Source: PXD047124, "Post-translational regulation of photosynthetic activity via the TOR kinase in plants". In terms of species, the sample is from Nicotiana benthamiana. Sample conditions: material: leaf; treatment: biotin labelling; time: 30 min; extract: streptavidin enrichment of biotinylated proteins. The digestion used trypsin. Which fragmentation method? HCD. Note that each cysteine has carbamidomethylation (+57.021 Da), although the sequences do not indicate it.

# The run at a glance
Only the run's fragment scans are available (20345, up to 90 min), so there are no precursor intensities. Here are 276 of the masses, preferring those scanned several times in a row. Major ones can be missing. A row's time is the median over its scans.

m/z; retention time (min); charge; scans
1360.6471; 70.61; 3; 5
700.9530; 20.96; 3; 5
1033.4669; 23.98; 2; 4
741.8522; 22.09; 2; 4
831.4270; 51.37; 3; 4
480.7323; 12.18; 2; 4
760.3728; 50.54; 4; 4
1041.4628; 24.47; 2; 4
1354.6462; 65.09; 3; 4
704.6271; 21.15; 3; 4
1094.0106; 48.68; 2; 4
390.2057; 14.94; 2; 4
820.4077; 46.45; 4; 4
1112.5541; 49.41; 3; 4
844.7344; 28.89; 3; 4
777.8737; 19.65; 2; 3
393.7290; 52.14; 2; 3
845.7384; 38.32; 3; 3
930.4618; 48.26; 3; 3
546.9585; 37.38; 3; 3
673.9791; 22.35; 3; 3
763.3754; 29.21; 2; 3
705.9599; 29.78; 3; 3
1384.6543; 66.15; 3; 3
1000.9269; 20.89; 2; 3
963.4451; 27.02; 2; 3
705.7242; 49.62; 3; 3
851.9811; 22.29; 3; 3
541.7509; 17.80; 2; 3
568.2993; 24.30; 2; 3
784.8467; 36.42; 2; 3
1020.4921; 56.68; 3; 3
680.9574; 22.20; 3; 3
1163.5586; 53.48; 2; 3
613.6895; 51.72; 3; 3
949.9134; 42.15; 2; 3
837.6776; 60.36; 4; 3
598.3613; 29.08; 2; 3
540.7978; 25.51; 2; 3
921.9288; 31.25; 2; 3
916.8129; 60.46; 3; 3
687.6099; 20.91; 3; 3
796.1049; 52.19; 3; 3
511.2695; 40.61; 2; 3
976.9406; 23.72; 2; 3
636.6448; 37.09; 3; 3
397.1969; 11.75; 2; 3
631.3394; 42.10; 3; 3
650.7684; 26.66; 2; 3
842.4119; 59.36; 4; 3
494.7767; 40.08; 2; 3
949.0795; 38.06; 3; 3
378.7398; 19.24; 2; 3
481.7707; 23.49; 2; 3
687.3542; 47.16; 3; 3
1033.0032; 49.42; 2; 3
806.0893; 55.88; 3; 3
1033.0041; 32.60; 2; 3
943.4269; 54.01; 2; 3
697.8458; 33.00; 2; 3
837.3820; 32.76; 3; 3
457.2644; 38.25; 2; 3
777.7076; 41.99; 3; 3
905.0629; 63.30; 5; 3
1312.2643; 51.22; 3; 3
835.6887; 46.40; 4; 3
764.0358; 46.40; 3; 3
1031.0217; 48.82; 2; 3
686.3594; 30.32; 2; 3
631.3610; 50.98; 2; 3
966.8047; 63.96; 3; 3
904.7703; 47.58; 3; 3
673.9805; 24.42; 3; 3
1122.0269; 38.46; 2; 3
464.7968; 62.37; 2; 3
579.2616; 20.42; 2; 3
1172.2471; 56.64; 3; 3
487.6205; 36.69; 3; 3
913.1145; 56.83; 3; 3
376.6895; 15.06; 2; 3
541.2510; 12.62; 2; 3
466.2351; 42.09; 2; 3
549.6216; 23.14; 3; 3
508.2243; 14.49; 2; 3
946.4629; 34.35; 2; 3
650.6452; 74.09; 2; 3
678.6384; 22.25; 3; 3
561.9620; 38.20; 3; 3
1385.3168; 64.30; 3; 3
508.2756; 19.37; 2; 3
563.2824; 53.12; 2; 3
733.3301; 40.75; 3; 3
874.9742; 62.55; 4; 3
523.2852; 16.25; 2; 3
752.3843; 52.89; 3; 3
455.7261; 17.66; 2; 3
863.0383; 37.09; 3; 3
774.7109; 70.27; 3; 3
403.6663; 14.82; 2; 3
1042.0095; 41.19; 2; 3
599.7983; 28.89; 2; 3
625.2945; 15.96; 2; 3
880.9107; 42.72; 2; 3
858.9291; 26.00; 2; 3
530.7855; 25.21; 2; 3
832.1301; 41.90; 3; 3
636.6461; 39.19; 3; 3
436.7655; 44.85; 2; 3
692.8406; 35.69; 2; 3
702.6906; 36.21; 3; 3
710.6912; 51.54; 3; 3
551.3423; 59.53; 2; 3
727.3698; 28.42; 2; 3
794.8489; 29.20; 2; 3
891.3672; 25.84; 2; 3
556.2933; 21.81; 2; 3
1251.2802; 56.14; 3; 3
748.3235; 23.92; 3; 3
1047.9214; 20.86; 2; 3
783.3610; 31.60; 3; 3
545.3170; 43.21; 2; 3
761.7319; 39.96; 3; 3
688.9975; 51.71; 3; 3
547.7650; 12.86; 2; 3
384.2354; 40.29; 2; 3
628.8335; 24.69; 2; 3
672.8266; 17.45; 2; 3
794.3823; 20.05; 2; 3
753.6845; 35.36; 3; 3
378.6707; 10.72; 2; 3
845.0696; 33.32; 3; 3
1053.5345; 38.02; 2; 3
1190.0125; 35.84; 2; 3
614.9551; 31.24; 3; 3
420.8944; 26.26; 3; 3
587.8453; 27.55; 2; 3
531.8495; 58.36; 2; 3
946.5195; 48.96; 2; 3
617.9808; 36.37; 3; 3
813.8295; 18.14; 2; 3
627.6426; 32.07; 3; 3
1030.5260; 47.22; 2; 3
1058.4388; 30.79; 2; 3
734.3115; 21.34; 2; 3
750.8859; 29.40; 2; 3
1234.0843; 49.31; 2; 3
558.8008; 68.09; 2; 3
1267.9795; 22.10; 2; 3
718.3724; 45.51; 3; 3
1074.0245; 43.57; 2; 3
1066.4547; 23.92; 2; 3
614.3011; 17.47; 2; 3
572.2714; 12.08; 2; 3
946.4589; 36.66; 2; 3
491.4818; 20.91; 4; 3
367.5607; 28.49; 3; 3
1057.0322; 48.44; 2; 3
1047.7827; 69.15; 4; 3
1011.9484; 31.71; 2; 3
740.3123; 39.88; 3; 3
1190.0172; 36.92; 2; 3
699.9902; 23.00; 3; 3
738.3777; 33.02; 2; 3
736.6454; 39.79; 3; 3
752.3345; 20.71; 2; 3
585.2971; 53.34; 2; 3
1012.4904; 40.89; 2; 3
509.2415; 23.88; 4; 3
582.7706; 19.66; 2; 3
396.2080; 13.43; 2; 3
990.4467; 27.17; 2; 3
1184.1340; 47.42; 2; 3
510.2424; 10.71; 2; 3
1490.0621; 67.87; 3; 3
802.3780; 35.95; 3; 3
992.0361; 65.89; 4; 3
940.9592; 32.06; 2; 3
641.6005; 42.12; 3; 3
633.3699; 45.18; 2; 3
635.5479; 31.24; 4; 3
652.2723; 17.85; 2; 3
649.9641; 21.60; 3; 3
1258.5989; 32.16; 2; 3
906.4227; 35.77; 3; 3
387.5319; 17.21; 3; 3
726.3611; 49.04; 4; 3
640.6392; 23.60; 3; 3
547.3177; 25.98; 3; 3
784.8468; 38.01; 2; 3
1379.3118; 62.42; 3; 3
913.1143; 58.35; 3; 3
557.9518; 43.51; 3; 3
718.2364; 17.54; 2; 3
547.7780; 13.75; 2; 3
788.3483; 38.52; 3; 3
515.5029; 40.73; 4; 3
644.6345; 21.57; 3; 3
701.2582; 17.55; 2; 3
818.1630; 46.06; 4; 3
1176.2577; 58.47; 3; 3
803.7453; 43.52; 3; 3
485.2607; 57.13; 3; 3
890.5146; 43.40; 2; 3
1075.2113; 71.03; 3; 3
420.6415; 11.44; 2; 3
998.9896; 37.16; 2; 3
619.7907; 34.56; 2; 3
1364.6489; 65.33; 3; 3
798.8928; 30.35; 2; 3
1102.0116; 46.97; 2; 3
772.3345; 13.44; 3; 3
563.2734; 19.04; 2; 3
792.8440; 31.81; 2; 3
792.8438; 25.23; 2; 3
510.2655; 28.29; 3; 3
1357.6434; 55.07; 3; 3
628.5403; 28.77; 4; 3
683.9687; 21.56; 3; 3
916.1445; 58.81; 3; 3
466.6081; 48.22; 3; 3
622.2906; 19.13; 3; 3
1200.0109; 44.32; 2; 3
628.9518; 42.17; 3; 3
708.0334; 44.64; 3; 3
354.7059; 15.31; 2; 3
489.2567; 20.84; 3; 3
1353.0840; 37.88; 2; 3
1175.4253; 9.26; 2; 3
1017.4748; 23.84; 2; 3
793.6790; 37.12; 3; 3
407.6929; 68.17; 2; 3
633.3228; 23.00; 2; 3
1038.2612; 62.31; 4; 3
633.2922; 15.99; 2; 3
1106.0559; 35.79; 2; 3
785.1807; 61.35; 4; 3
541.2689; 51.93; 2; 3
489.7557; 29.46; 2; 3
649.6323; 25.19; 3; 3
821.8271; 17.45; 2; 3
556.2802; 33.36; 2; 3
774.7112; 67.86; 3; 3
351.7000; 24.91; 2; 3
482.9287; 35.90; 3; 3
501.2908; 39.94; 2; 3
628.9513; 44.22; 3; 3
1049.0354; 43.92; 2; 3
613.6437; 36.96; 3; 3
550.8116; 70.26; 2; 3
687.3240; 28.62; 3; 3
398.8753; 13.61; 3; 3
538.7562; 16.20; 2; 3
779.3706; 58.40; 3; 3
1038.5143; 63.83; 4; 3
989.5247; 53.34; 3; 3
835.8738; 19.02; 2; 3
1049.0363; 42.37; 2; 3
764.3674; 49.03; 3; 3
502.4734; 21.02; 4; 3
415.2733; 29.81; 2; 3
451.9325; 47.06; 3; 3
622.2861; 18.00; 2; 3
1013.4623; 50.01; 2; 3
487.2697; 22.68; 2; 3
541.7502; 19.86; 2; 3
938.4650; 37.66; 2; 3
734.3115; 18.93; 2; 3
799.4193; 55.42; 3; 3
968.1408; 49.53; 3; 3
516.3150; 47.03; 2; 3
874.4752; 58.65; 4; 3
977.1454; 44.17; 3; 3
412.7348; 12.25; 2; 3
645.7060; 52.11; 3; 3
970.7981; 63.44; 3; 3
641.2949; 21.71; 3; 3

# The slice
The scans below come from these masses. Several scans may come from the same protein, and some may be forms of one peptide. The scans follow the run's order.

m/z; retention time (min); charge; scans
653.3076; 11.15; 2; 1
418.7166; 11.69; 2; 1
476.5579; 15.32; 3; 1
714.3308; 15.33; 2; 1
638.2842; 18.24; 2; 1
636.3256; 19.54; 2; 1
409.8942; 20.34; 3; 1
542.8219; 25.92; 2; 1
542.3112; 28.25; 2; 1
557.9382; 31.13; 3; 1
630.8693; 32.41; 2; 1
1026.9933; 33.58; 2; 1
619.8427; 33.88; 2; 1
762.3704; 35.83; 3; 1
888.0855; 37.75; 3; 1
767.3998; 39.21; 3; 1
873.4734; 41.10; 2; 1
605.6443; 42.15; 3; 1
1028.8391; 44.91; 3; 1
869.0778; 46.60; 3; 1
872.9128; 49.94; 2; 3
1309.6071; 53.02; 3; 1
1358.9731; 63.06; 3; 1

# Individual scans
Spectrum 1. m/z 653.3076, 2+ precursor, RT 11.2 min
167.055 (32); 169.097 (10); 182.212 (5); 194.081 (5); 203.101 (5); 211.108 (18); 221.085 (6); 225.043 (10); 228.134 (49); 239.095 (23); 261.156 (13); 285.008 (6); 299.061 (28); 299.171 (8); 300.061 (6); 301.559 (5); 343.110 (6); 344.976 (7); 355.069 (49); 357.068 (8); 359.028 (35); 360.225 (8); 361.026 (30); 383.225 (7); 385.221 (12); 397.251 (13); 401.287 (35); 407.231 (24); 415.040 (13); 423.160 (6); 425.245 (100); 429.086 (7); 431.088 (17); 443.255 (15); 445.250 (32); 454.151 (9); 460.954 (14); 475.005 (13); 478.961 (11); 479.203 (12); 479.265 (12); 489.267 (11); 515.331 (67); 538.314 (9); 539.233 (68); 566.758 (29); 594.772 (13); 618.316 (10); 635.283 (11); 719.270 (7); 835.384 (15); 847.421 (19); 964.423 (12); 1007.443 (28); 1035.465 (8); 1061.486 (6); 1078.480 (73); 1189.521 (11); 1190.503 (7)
Top hit: VQACTQEEVNK [99%]
Fragment matches: b2-NH3 211.108; b2 228.134; y2 261.156; b3 299.171; y3 360.225; y4 489.267; y10-H2O++ 594.772; y5 618.316; y7 847.421; y8 1007.443; y9 1078.480; y10-NH3 1189.521

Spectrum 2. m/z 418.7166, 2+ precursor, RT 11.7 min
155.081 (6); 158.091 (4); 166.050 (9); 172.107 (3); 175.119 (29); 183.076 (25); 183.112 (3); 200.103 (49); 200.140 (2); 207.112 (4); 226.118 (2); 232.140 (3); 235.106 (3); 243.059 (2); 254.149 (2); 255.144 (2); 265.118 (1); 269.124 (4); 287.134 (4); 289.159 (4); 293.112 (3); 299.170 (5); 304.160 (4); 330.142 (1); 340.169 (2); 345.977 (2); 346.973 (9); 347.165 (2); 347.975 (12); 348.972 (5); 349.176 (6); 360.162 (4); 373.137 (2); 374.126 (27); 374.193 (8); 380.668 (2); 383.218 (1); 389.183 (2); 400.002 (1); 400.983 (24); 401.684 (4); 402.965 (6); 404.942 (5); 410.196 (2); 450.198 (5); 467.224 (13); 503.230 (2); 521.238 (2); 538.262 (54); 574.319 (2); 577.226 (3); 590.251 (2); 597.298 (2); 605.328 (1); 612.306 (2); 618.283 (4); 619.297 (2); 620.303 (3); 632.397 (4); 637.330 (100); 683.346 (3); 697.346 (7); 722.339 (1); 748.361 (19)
Top hit: AQVAYER [99%]
Fragment matches: y1-NH3 158.091; a2 172.107; y1 175.119; b2-NH3 183.076; b2 200.103; internal AY-CO 207.112; internal AY 235.106; internal YE-CO 265.118; y2-NH3 287.134; internal YE 293.112; b3 299.170; y2 304.160; y6-H2O++ 374.193; y3-NH3 450.198; y3 467.224; y4-NH3 521.238; y4 538.262; y5-NH3 620.303; y5 637.330; y6-NH3 748.361

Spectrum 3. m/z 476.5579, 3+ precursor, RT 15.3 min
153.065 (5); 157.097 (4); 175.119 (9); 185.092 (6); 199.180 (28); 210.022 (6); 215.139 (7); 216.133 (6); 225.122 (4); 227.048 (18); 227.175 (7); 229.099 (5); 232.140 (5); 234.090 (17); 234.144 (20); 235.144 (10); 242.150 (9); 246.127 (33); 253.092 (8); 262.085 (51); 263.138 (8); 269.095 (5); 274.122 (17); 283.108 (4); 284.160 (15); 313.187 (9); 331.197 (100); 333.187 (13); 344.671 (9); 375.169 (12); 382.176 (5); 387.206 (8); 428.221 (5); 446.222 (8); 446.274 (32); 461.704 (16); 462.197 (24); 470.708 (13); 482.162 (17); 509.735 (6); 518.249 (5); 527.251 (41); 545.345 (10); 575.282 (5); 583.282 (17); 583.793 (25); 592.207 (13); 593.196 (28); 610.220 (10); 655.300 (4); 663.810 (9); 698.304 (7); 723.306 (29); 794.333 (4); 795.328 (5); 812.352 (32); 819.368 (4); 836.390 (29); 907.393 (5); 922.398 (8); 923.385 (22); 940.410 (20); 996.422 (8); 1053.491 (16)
Top hit: TCLLQNDHDPSK [99%]
Fragment matches: y3-H2O++ 157.097; internal PS 185.092; internal LL-CO 199.180; y2-H2O 216.133; internal LL 227.175; a2 234.090; y2 234.144; internal LQ 242.150; internal CL-CO 246.127; internal DH 253.092; b2 262.085; internal CL 274.122; y3-H2O 313.187; y3 331.197; b3 375.169; internal CLL 387.206; y4 446.222; y8-H2O++ 461.704; y8-NH3++ 462.197; y8++ 470.708; internal NDHD 482.162; y9-H2O++ 518.249; y9++ 527.251; y10-NH3++ 575.282; y5 583.282; y10++ 583.793; y11-NH3++ 655.300; y11++ 663.810; y6 698.304; y7-NH3 795.328; y7 812.352; y8-H2O 922.398; y8-NH3 923.385; y8 940.410; y9 1053.491

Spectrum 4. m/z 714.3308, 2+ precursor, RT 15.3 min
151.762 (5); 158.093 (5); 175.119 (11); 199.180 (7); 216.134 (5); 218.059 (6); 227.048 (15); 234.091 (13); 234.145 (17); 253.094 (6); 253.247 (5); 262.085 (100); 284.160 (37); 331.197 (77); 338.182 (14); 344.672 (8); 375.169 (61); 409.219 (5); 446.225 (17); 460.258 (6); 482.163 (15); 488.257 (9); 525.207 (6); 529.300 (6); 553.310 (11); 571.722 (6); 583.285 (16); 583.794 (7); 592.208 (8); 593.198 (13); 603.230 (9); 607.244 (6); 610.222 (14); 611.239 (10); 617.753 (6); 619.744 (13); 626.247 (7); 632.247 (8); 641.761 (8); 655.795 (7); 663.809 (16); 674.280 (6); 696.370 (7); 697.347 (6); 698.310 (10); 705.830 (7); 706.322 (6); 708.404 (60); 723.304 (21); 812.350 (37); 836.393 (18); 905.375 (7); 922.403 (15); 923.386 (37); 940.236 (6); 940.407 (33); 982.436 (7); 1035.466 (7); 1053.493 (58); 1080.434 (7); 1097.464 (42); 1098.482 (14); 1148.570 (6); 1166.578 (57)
The same neutral mass as scan 3, in a different charge state and at about the same time. Recurring here: scan 3's y4, y5, y6, y7, y8, y9, y10++ and y11++.
Top hit: TCLLQNDHDPSK [99%]
Fragment matches: y2-H2O 216.134; a2 234.091; y2 234.145; internal DH 253.094; b2 262.085; y3 331.197; b3 375.169; y4 446.225; a4 460.258; internal NDHD 482.163; b4 488.257; y5 583.285; y10++ 583.794; y11++ 663.809; y6 698.310; y7 812.350; y8-H2O 922.403; y8-NH3 923.386; y8 940.407; b8 982.436; y9 1053.493; b9-NH3 1080.434; b9 1097.464; y10-H2O 1148.570; y10 1166.578

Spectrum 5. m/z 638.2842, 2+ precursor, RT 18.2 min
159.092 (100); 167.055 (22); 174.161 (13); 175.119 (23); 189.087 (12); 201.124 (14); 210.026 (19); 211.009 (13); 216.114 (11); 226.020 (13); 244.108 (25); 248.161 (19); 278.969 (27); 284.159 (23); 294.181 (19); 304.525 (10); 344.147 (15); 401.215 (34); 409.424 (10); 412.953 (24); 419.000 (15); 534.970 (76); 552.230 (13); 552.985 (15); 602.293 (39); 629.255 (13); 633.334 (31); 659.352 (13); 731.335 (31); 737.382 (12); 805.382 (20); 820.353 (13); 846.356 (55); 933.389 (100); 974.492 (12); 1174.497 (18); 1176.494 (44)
Top hit: VGWSDESNPER [99%]
Fragment matches: immonium W 159.092; y1 175.119; internal GW-CO 216.114; internal GW 244.108; y3 401.215; y5 602.293; y6 731.335; y7 846.356; y8 933.389; y10 1176.494

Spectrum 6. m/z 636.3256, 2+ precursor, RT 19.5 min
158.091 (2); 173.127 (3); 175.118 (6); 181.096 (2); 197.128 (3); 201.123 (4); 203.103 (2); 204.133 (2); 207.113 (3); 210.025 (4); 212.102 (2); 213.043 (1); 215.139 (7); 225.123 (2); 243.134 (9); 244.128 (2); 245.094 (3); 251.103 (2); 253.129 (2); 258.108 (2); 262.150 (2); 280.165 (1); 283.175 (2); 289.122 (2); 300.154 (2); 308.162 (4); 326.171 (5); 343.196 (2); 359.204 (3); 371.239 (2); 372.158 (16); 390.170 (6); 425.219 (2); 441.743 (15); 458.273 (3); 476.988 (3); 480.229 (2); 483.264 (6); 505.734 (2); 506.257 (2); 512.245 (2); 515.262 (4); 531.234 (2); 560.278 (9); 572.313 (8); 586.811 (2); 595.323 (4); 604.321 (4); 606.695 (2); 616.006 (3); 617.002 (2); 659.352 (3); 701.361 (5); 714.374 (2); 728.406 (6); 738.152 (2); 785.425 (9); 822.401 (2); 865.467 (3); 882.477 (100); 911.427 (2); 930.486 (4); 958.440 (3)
Top hit: ELM[Oxidation]PGGVNSPVR [99%]
Fragment matches: y1-NH3 158.091; y1 175.118; internal PV 197.128; internal PGG 212.102; a2 215.139; b2-H2O 225.123; b2 243.134; internal M[Oxidation]P 245.094; b3-CH4SO 326.171; y3 371.239; b3-H2O 372.158; b3 390.170; y9++ 441.743; y4 458.273; y10-CH4SO++ 483.264; y10-H2O++ 506.257; internal PGGVNS 512.245; y10++ 515.262; y5 572.313; precursor-CH4SO++ 604.321; y7 728.406; y8 785.425; y9 882.477

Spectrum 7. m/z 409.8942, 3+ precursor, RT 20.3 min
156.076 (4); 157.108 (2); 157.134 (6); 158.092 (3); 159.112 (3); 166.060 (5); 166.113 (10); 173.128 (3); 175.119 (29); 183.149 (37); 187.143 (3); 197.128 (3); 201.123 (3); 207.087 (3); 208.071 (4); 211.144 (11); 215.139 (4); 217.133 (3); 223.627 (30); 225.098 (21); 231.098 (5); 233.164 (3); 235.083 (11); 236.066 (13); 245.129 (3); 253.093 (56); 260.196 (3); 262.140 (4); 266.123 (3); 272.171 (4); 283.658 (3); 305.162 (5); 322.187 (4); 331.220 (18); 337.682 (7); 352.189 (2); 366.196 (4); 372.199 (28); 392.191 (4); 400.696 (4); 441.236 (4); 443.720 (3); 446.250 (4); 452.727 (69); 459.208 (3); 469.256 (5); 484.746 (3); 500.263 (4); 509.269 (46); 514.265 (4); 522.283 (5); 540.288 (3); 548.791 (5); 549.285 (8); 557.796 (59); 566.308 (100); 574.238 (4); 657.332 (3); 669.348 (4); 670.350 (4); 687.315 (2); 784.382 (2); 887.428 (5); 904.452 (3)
Top hit: IPITELDDRR [99%]
Fragment matches: y1-H2O 157.108; y1-NH3 158.092; y2++ 166.113; y1 175.119; a2 183.149; internal IT-CO 187.143; internal IT-H2O 197.128; b2 211.144; internal IT 215.139; y3++ 223.627; internal TE 231.098; y2 331.220; y5++ 337.682; y9+++ 372.199; internal PITE 441.236; y7-H2O++ 443.720; y3 446.250; y7++ 452.727; internal TELD 459.208; y8-H2O++ 500.263; y8++ 509.269; y9-H2O++ 548.791; y9-NH3++ 549.285; y9++ 557.796; y5-NH3 657.332; internal PITELD 669.348; y7-NH3 887.428; y7 904.452

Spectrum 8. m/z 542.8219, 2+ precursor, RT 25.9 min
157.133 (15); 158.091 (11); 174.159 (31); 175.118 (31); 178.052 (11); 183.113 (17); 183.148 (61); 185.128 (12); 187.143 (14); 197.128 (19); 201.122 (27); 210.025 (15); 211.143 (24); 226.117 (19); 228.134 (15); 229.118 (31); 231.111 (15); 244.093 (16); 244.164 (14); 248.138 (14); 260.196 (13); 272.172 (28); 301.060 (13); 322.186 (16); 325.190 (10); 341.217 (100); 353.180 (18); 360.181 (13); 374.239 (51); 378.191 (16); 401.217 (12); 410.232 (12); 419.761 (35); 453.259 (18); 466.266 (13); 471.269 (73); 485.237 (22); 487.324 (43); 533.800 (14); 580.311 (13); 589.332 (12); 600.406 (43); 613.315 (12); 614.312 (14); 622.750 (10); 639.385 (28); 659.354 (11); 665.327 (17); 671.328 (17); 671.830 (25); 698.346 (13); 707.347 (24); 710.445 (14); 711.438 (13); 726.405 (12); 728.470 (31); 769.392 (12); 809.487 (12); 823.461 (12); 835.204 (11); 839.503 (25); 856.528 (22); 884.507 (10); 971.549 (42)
Top hit: LDQQLINLK [99%]
Fragment matches: a2 201.122; b2 229.118; y4++ 244.164; y2 260.196; internal LIN 341.217; y3 374.239; b4 485.237; y4 487.324; b5-H2O 580.311; y5 600.406; y6-NH3 711.438; y6 728.470; y7-NH3 839.503; y7 856.528; y8 971.549

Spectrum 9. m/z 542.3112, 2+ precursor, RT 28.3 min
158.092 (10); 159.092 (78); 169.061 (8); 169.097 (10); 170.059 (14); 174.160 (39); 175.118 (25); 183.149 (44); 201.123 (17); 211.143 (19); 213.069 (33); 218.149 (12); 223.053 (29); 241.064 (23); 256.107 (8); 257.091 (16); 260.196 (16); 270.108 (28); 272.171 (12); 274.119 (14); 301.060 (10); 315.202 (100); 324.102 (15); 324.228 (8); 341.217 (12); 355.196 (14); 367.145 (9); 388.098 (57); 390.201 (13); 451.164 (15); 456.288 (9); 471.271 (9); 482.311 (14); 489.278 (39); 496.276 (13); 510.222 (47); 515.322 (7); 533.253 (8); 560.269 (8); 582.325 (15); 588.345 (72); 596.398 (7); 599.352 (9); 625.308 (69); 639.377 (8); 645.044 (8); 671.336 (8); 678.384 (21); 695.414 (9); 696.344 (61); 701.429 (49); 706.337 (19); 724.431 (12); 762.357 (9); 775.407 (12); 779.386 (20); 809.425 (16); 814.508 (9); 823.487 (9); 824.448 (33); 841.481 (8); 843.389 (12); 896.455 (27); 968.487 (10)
Top hit: DGPLLVVASGR [99%]
Fragment matches: y1-NH3 158.092; y1 175.118; b3 270.108; y9++ 456.288; y5-H2O 471.271; y5 489.278; b5 496.276; y6 588.345; y7 701.429; y8 814.508

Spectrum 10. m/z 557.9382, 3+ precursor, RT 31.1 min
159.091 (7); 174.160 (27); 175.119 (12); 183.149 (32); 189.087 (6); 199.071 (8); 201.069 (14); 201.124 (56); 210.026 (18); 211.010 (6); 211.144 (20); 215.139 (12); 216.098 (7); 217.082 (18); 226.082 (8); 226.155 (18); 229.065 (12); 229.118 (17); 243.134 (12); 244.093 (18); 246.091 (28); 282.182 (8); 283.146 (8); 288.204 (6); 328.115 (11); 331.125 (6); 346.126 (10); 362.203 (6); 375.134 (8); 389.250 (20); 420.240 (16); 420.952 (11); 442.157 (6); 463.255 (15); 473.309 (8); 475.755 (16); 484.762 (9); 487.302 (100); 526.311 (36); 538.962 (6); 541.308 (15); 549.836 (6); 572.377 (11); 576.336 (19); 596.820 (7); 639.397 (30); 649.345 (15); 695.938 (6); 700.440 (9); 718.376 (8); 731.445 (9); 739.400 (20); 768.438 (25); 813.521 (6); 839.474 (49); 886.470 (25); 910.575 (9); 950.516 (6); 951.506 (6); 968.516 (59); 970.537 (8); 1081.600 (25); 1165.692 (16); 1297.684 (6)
Top hit: MNESEIEAEIHTLR [99%]
Fragment matches: y1 175.119; b2-NH3 229.065; b2 246.091; y2 288.204; internal ESE-H2O 328.115; internal NES 331.125; internal ESE 346.126; b3 375.134; y3 389.250; y7++ 420.240; y8-H2O++ 475.755; y8++ 484.762; y4 526.311; y9++ 541.308; y10-H2O++ 596.820; y5 639.397; y11++ 649.345; y6 768.438; y7 839.474; y8-H2O 950.516; y8 968.516; y9 1081.600; y11 1297.684

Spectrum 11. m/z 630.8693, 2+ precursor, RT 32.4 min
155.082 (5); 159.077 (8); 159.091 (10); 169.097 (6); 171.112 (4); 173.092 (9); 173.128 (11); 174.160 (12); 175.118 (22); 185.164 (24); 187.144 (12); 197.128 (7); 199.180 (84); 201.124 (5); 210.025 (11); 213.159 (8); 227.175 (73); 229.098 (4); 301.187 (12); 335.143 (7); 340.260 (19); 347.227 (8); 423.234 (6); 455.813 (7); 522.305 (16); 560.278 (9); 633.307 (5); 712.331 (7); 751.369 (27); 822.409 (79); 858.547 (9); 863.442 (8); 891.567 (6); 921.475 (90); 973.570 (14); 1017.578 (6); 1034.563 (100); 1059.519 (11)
Top hit: IIIVANDVTFR [99%]
Fragment matches: internal VA 171.112; internal VT-CO 173.128; y1 175.118; internal IV-CO 185.164; a2 199.180; internal VT 201.124; internal IV 213.159; b2 227.175; b3 340.260; y3 423.234; y4 522.305; y6 751.369; y7 822.409; y8 921.475; y9 1034.563

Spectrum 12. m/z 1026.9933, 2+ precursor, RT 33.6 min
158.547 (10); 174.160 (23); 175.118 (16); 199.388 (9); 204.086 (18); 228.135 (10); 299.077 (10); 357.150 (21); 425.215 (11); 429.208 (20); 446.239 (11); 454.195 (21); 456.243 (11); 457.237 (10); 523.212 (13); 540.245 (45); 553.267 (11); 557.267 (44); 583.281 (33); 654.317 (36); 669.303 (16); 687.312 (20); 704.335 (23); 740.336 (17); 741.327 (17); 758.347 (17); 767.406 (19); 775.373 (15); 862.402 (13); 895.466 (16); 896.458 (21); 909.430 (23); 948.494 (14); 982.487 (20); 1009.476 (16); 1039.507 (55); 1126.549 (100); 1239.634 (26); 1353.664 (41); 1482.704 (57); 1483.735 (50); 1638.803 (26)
Top hit: EDGLGVENLSGSGAIASAYSR [99%]
Fragment matches: y1 175.118; internal NL 228.135; y3 425.215; b5-H2O 454.195; internal VENL 456.243; b6-H2O 553.267; y5 583.281; y6 654.317; y7 767.406; y9 895.466; y19-NH3++ 896.458; b9-H2O 909.430; y10 982.487; y11 1039.507; y12 1126.549; y13 1239.634; y14 1353.664; y15 1482.704; y17 1638.803

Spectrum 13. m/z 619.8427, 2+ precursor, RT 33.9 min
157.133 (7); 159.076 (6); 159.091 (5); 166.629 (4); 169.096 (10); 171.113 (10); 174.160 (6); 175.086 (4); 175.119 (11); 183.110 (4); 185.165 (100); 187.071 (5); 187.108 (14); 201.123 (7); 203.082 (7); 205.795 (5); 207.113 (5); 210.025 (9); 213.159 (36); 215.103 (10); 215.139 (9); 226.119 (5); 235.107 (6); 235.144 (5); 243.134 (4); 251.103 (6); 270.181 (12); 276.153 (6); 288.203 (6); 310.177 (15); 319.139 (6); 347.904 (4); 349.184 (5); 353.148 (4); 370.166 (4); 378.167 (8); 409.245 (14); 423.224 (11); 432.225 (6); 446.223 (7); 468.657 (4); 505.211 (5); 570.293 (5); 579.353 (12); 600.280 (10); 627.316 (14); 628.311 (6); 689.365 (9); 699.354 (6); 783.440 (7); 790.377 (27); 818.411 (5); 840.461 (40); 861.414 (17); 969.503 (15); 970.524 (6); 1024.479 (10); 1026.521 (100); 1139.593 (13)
Top hit: VLGEGGFGIVYK [99%]
Fragment matches: internal GE-CO 159.076; internal LG 171.113; a2 185.165; internal GE 187.071; b2 213.159; b3 270.181; y2 310.177; internal GGFG 319.139; y3 409.245; y5 579.353; b8-H2O 699.354; y7 783.440; y8 840.461; y9 969.503; y10 1026.521

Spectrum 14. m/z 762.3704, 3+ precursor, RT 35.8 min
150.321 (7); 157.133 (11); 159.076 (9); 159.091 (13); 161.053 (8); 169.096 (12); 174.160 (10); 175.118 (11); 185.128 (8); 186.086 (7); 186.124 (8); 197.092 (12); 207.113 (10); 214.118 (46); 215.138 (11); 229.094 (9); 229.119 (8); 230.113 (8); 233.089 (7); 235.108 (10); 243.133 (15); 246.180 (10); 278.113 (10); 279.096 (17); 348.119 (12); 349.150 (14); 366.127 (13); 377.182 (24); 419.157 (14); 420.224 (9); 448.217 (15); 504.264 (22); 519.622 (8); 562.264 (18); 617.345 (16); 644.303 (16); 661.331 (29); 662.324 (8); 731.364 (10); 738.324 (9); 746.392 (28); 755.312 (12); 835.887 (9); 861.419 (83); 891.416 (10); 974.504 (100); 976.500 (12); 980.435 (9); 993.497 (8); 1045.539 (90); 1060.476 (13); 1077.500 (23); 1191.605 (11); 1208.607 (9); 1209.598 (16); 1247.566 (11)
Top hit: VNYANVSTNNYALDEIEEVK [99%]
Fragment matches: internal AL-CO 157.133; internal AL 185.128; internal AN 186.086; a2 186.124; b2-NH3 197.092; internal YA-CO 207.113; b2 214.118; internal EI-CO 215.138; internal NN 229.094; internal LD 229.119; internal YA 235.108; internal EI 243.133; y2 246.180; internal NY 278.113; internal NYA 349.150; b3 377.182; a4 420.224; b4 448.217; y4 504.264; b5 562.264; y5 617.345; b6-NH3 644.303; b6 661.331; y6 746.392; y7 861.419; y8 974.504; y9 1045.539; b10-NH3 1060.476; b10 1077.500; y10 1208.607

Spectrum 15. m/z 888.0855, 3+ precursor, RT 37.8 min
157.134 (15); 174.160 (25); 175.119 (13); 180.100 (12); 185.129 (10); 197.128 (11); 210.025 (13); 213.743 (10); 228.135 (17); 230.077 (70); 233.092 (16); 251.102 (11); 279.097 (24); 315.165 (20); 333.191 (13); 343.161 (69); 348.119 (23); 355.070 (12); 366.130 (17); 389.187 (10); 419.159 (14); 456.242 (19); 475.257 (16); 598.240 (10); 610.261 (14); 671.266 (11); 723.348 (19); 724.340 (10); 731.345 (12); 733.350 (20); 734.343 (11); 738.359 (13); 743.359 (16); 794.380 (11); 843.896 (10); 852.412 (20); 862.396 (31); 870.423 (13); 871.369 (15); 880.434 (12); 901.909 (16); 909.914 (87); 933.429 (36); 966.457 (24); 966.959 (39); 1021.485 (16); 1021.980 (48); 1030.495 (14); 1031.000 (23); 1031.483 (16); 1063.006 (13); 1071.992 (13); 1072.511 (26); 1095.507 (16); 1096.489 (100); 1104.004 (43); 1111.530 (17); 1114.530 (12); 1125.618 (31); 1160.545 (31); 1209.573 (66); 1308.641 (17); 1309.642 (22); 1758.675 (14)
Top hit: DGGLLM[Oxidation]QLDGNSHVIYAEEEAAGTR [99%]
Fragment matches: y1 175.119; internal GGL 228.135; b3 230.077; a4 315.165; y3 333.191; b4 343.161; internal LM[Oxidation]Q 389.187; b5 456.242; y5 475.257; y13++ 723.348; b7 731.345; y7 733.350; y16-NH3++ 843.896; y16++ 852.412; y8 862.396; y17++ 909.914; y9 933.429; y18++ 966.457; y18++ isotope 966.959; y19-H2O++ 1021.485; y19-NH3++ 1021.980; y19++ 1030.495; y19++ isotope 1031.000; y20-NH3++ 1095.507; y10 1096.489; y20++ 1104.004; y21++ 1160.545; y11 1209.573; y12 1308.641; y12 isotope 1309.642

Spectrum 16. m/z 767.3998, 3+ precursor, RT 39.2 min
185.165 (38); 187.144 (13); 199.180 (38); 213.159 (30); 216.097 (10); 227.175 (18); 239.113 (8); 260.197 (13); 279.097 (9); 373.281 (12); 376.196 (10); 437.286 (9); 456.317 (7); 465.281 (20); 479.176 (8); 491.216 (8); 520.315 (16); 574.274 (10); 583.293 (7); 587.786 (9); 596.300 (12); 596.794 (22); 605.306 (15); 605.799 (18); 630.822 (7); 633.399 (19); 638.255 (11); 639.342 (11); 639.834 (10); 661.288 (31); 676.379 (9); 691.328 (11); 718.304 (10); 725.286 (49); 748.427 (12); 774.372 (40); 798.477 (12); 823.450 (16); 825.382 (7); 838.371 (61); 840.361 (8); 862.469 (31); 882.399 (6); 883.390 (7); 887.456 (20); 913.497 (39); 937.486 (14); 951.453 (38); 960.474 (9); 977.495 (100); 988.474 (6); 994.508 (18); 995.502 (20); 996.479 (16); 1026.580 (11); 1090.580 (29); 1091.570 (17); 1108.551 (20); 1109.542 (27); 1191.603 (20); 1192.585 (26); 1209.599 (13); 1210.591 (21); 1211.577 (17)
Top hit: unidentified

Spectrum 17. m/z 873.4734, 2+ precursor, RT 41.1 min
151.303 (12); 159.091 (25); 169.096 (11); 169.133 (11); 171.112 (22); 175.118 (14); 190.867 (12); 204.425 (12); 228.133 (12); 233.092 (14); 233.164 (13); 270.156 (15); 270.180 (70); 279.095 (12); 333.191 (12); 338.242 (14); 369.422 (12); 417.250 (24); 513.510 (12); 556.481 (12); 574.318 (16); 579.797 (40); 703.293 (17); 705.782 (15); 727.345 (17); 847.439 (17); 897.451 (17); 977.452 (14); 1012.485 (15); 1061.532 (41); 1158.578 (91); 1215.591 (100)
Top hit: GIVFLGPPATSMAALGDK as its M+1 isotope [90%]
Fragment matches: internal PA 169.096; b2 171.112; b3 270.180; b4 417.250; y6 574.318; y12++ 579.797; y11 1061.532; y12 1158.578; y13 1215.591

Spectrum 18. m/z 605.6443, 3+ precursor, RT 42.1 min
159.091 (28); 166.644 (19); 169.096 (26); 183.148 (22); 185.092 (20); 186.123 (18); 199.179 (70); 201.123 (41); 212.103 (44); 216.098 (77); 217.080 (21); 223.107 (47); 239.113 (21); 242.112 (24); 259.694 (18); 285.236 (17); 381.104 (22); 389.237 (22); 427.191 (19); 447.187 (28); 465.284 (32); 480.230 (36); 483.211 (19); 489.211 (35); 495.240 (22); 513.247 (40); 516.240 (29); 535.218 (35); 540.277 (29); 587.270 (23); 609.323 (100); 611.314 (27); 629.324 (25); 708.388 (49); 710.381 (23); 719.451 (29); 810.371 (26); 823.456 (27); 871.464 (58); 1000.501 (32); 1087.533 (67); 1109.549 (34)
Top hit: ASASGAALVSEYVGYLEK [90%]
Fragment matches: b3-H2O 212.103; internal ASG 216.098; y3 389.237; b6-H2O 427.191; b7 516.240; y5 609.323; b8-H2O 611.314; b8 629.324; y6 708.388; b9-H2O 710.381; y7 871.464; y8 1000.501; y9 1087.533

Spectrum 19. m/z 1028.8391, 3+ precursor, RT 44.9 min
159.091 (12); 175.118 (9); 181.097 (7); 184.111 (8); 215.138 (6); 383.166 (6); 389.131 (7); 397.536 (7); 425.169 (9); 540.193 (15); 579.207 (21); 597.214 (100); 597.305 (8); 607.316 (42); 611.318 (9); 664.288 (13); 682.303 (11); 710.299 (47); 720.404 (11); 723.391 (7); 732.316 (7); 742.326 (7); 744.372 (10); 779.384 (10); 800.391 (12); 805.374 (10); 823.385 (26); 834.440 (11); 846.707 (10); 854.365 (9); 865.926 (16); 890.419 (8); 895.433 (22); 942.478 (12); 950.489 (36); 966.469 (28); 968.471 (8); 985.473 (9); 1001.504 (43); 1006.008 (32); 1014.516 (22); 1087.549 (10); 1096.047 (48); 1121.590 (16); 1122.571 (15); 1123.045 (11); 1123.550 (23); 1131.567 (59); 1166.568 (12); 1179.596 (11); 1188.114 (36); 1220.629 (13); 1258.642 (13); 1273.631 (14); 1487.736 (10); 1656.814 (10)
Top hit: [Gln->pyro-Glu]-QPTDDGLLAYQGLNQGTAHSSLNLPFTSR [99%]
Fragment matches: y1 175.118; a2 181.097; internal AHSS 383.166; internal TDDG 389.131; b4 425.169; b5 540.193; b6-H2O 579.207; b6 597.214; y5 607.316; a7 682.303; b7 710.299; y6 720.404; y14++ 744.372; b8-H2O 805.374; b8 823.385; y7 834.440; y18++ 950.489; y19-NH3++ 1006.008; y19++ 1014.516; y20-NH3++ 1087.549; y20++ 1096.047; y10 1121.590; y21-H2O++ 1122.571; y21-NH3++ 1123.045; y21-NH3++ isotope 1123.550; y21++ 1131.567; y22-NH3++ 1179.596; y22++ 1188.114; y11 1258.642; y14 1487.736

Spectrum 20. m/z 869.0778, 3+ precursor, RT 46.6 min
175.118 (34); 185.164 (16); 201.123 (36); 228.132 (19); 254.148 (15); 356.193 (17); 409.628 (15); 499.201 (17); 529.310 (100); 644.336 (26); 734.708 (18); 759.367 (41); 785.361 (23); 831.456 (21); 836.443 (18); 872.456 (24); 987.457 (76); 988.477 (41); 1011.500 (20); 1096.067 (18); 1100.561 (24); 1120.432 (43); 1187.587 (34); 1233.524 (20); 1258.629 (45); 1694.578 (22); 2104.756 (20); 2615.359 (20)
Top hit: MSEGQAMQAGELIASLDLDDPSAVR as its M+1 isotope [90%]
Fragment matches: y1 175.118; internal SL 201.123; y5 529.310; y6 644.336; y7 759.367; y8 872.456; y9 987.457; y10 1100.561; b11 1120.432; y11 1187.587; b12 1233.524; y12 1258.629

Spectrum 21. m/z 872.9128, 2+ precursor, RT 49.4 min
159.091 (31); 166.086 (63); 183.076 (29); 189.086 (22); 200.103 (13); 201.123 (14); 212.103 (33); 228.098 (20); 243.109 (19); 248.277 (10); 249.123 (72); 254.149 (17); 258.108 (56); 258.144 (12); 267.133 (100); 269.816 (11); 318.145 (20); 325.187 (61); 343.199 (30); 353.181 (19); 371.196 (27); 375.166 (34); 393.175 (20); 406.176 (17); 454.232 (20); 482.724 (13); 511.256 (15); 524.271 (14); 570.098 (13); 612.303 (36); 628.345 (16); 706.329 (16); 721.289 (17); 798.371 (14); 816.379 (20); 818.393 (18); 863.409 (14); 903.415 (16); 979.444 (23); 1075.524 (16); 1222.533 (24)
Top hit: no confident match

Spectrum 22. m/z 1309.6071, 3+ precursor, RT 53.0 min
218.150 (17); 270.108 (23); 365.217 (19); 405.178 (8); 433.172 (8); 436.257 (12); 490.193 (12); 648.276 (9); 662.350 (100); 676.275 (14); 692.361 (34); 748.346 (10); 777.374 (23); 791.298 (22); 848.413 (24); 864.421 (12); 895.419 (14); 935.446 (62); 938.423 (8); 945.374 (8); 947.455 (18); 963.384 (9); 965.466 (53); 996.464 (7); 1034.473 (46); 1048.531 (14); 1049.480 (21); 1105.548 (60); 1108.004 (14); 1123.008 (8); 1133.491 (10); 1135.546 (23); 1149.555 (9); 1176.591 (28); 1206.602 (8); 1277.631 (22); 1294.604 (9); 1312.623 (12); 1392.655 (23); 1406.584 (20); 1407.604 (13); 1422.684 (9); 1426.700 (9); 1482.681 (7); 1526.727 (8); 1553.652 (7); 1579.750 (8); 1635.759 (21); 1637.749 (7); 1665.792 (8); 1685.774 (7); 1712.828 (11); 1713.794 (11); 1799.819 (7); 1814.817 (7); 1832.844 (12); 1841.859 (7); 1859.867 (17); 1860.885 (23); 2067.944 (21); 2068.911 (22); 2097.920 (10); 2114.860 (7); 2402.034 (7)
Top hit: YLGPFSAQTPSYLTGEFPGDYGWDTAGLSADPEAFAK [99%]
Fragment matches: y2 218.150; internal PGD 270.108; y3 365.217; internal PGDY 433.172; y4 436.257; internal PGDYG 490.193; y6 662.350; internal PGDYGW 676.275; y7 777.374; y8 848.413; b8 864.421; y9 935.446; b9-H2O 947.455; b9 965.466; y20++ 1034.473; y10 1048.531; y11 1105.548; y21++ 1108.004; b11 1149.555; y12 1176.591; y13 1277.631; b12-H2O 1294.604; b12 1312.623; y14 1392.655; b14 1526.727; y16 1635.759; b16 1712.828; b17-H2O 1841.859; b17 1859.867; b17 isotope 1860.885; y20 2067.944

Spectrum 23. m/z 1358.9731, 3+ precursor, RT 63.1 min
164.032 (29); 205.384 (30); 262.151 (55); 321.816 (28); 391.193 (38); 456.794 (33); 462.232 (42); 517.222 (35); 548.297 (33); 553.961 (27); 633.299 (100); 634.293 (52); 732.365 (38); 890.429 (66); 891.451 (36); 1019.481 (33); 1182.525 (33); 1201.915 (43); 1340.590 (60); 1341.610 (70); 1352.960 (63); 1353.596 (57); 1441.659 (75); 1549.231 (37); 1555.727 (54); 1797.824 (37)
Top hit: unidentified

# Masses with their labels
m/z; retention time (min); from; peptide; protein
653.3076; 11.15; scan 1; VQACTQEEVNK; NADP-dependent glyceraldehyde-3-phosphate dehydrogenase (A0A1U7Y831)
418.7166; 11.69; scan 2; AQVAYER; 60S ribosomal protein L13a-4 (A0A1S4DN49)
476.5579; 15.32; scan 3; TCLLQNDHDPSK; Acetyl-CoA carboxylase 1-like (A0A1U7V9F9)
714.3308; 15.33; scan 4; TCLLQNDHDPSK; Acetyl-CoA carboxylase 1-like (A0A1U7V9F9)
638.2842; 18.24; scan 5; VGWSDESNPER; Acetyl-CoA carboxylase 1-like (A0A1U7V9F9)
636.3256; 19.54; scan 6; ELM[Oxidation]PGGVNSPVR; glutamate-1-semialdehyde 2,1-aminomutase (A0A1U7XTS3)
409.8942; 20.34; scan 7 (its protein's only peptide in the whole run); IPITELDDRR; Peroxisomal membrane protein PEX14 (A0A1U7XSH1) (rests on one peptide)
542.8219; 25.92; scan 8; LDQQLINLK; Acetyl-CoA carboxylase 1-like (A0A1U7V9F9)
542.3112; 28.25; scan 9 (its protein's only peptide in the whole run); DGPLLVVASGR; Mitochondrial fission protein ELM1 (A0A1U7XZD8) (rests on one peptide)
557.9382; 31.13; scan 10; MNESEIEAEIHTLR; Acetyl-CoA carboxylase 1-like (A0A1U7V9F9)
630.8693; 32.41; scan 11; IIIVANDVTFR; a variant or close relative of Acetyl-CoA carboxylase 1-like (A0A1U7V9F9)
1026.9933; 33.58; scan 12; EDGLGVENLSGSGAIASAYSR; Acetyl-CoA carboxylase 1-like (A0A1U7V9F9)
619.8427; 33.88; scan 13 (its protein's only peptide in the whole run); VLGEGGFGIVYK; non-specific serine/threonine protein kinase (A0A1U7X297) (rests on one peptide)
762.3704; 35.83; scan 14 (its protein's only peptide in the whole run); VNYANVSTNNYALDEIEEVK; PSAEA (rests on one peptide)
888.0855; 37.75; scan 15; DGGLLM[Oxidation]QLDGNSHVIYAEEEAAGTR; Acetyl-CoA carboxylase 1-like (A0A1U7V9F9)
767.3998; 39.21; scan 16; not assigned; -
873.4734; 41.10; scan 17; GIVFLGPPATSMAALGDK as its M+1 isotope; a variant or close relative of Acetyl-CoA carboxylase 1-like (A0A1U7V9F9)
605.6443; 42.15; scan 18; ASASGAALVSEYVGYLEK; a variant or close relative of Acetyl-CoA carboxylase 1-like (A0A1U7V9F9)
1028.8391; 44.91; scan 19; [Gln->pyro-Glu]-QPTDDGLLAYQGLNQGTAHSSLNLPFTSR; Acetyl-CoA carboxylase 1-like (A0A1U7V9F9)
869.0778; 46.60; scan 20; MSEGQAMQAGELIASLDLDDPSAVR as its M+1 isotope; Acetyl-CoA carboxylase 1-like (A0A1U7V9F9)
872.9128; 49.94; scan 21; not assigned; -
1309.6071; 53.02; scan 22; YLGPFSAQTPSYLTGEFPGDYGWDTAGLSADPEAFAK; Chlorophyll a-b binding protein, chloroplastic (A0A1U7XZL5)
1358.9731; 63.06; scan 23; not assigned; -

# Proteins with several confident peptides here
- Scans 3, 4, 5, 8, 10, 11, 12, 15, 17, 18, 19 and 20: 11 peptides of Acetyl-CoA carboxylase 1-like (LOC104211137, A0A1U7V9F9, Nicotiana sylvestris) or of its close relatives.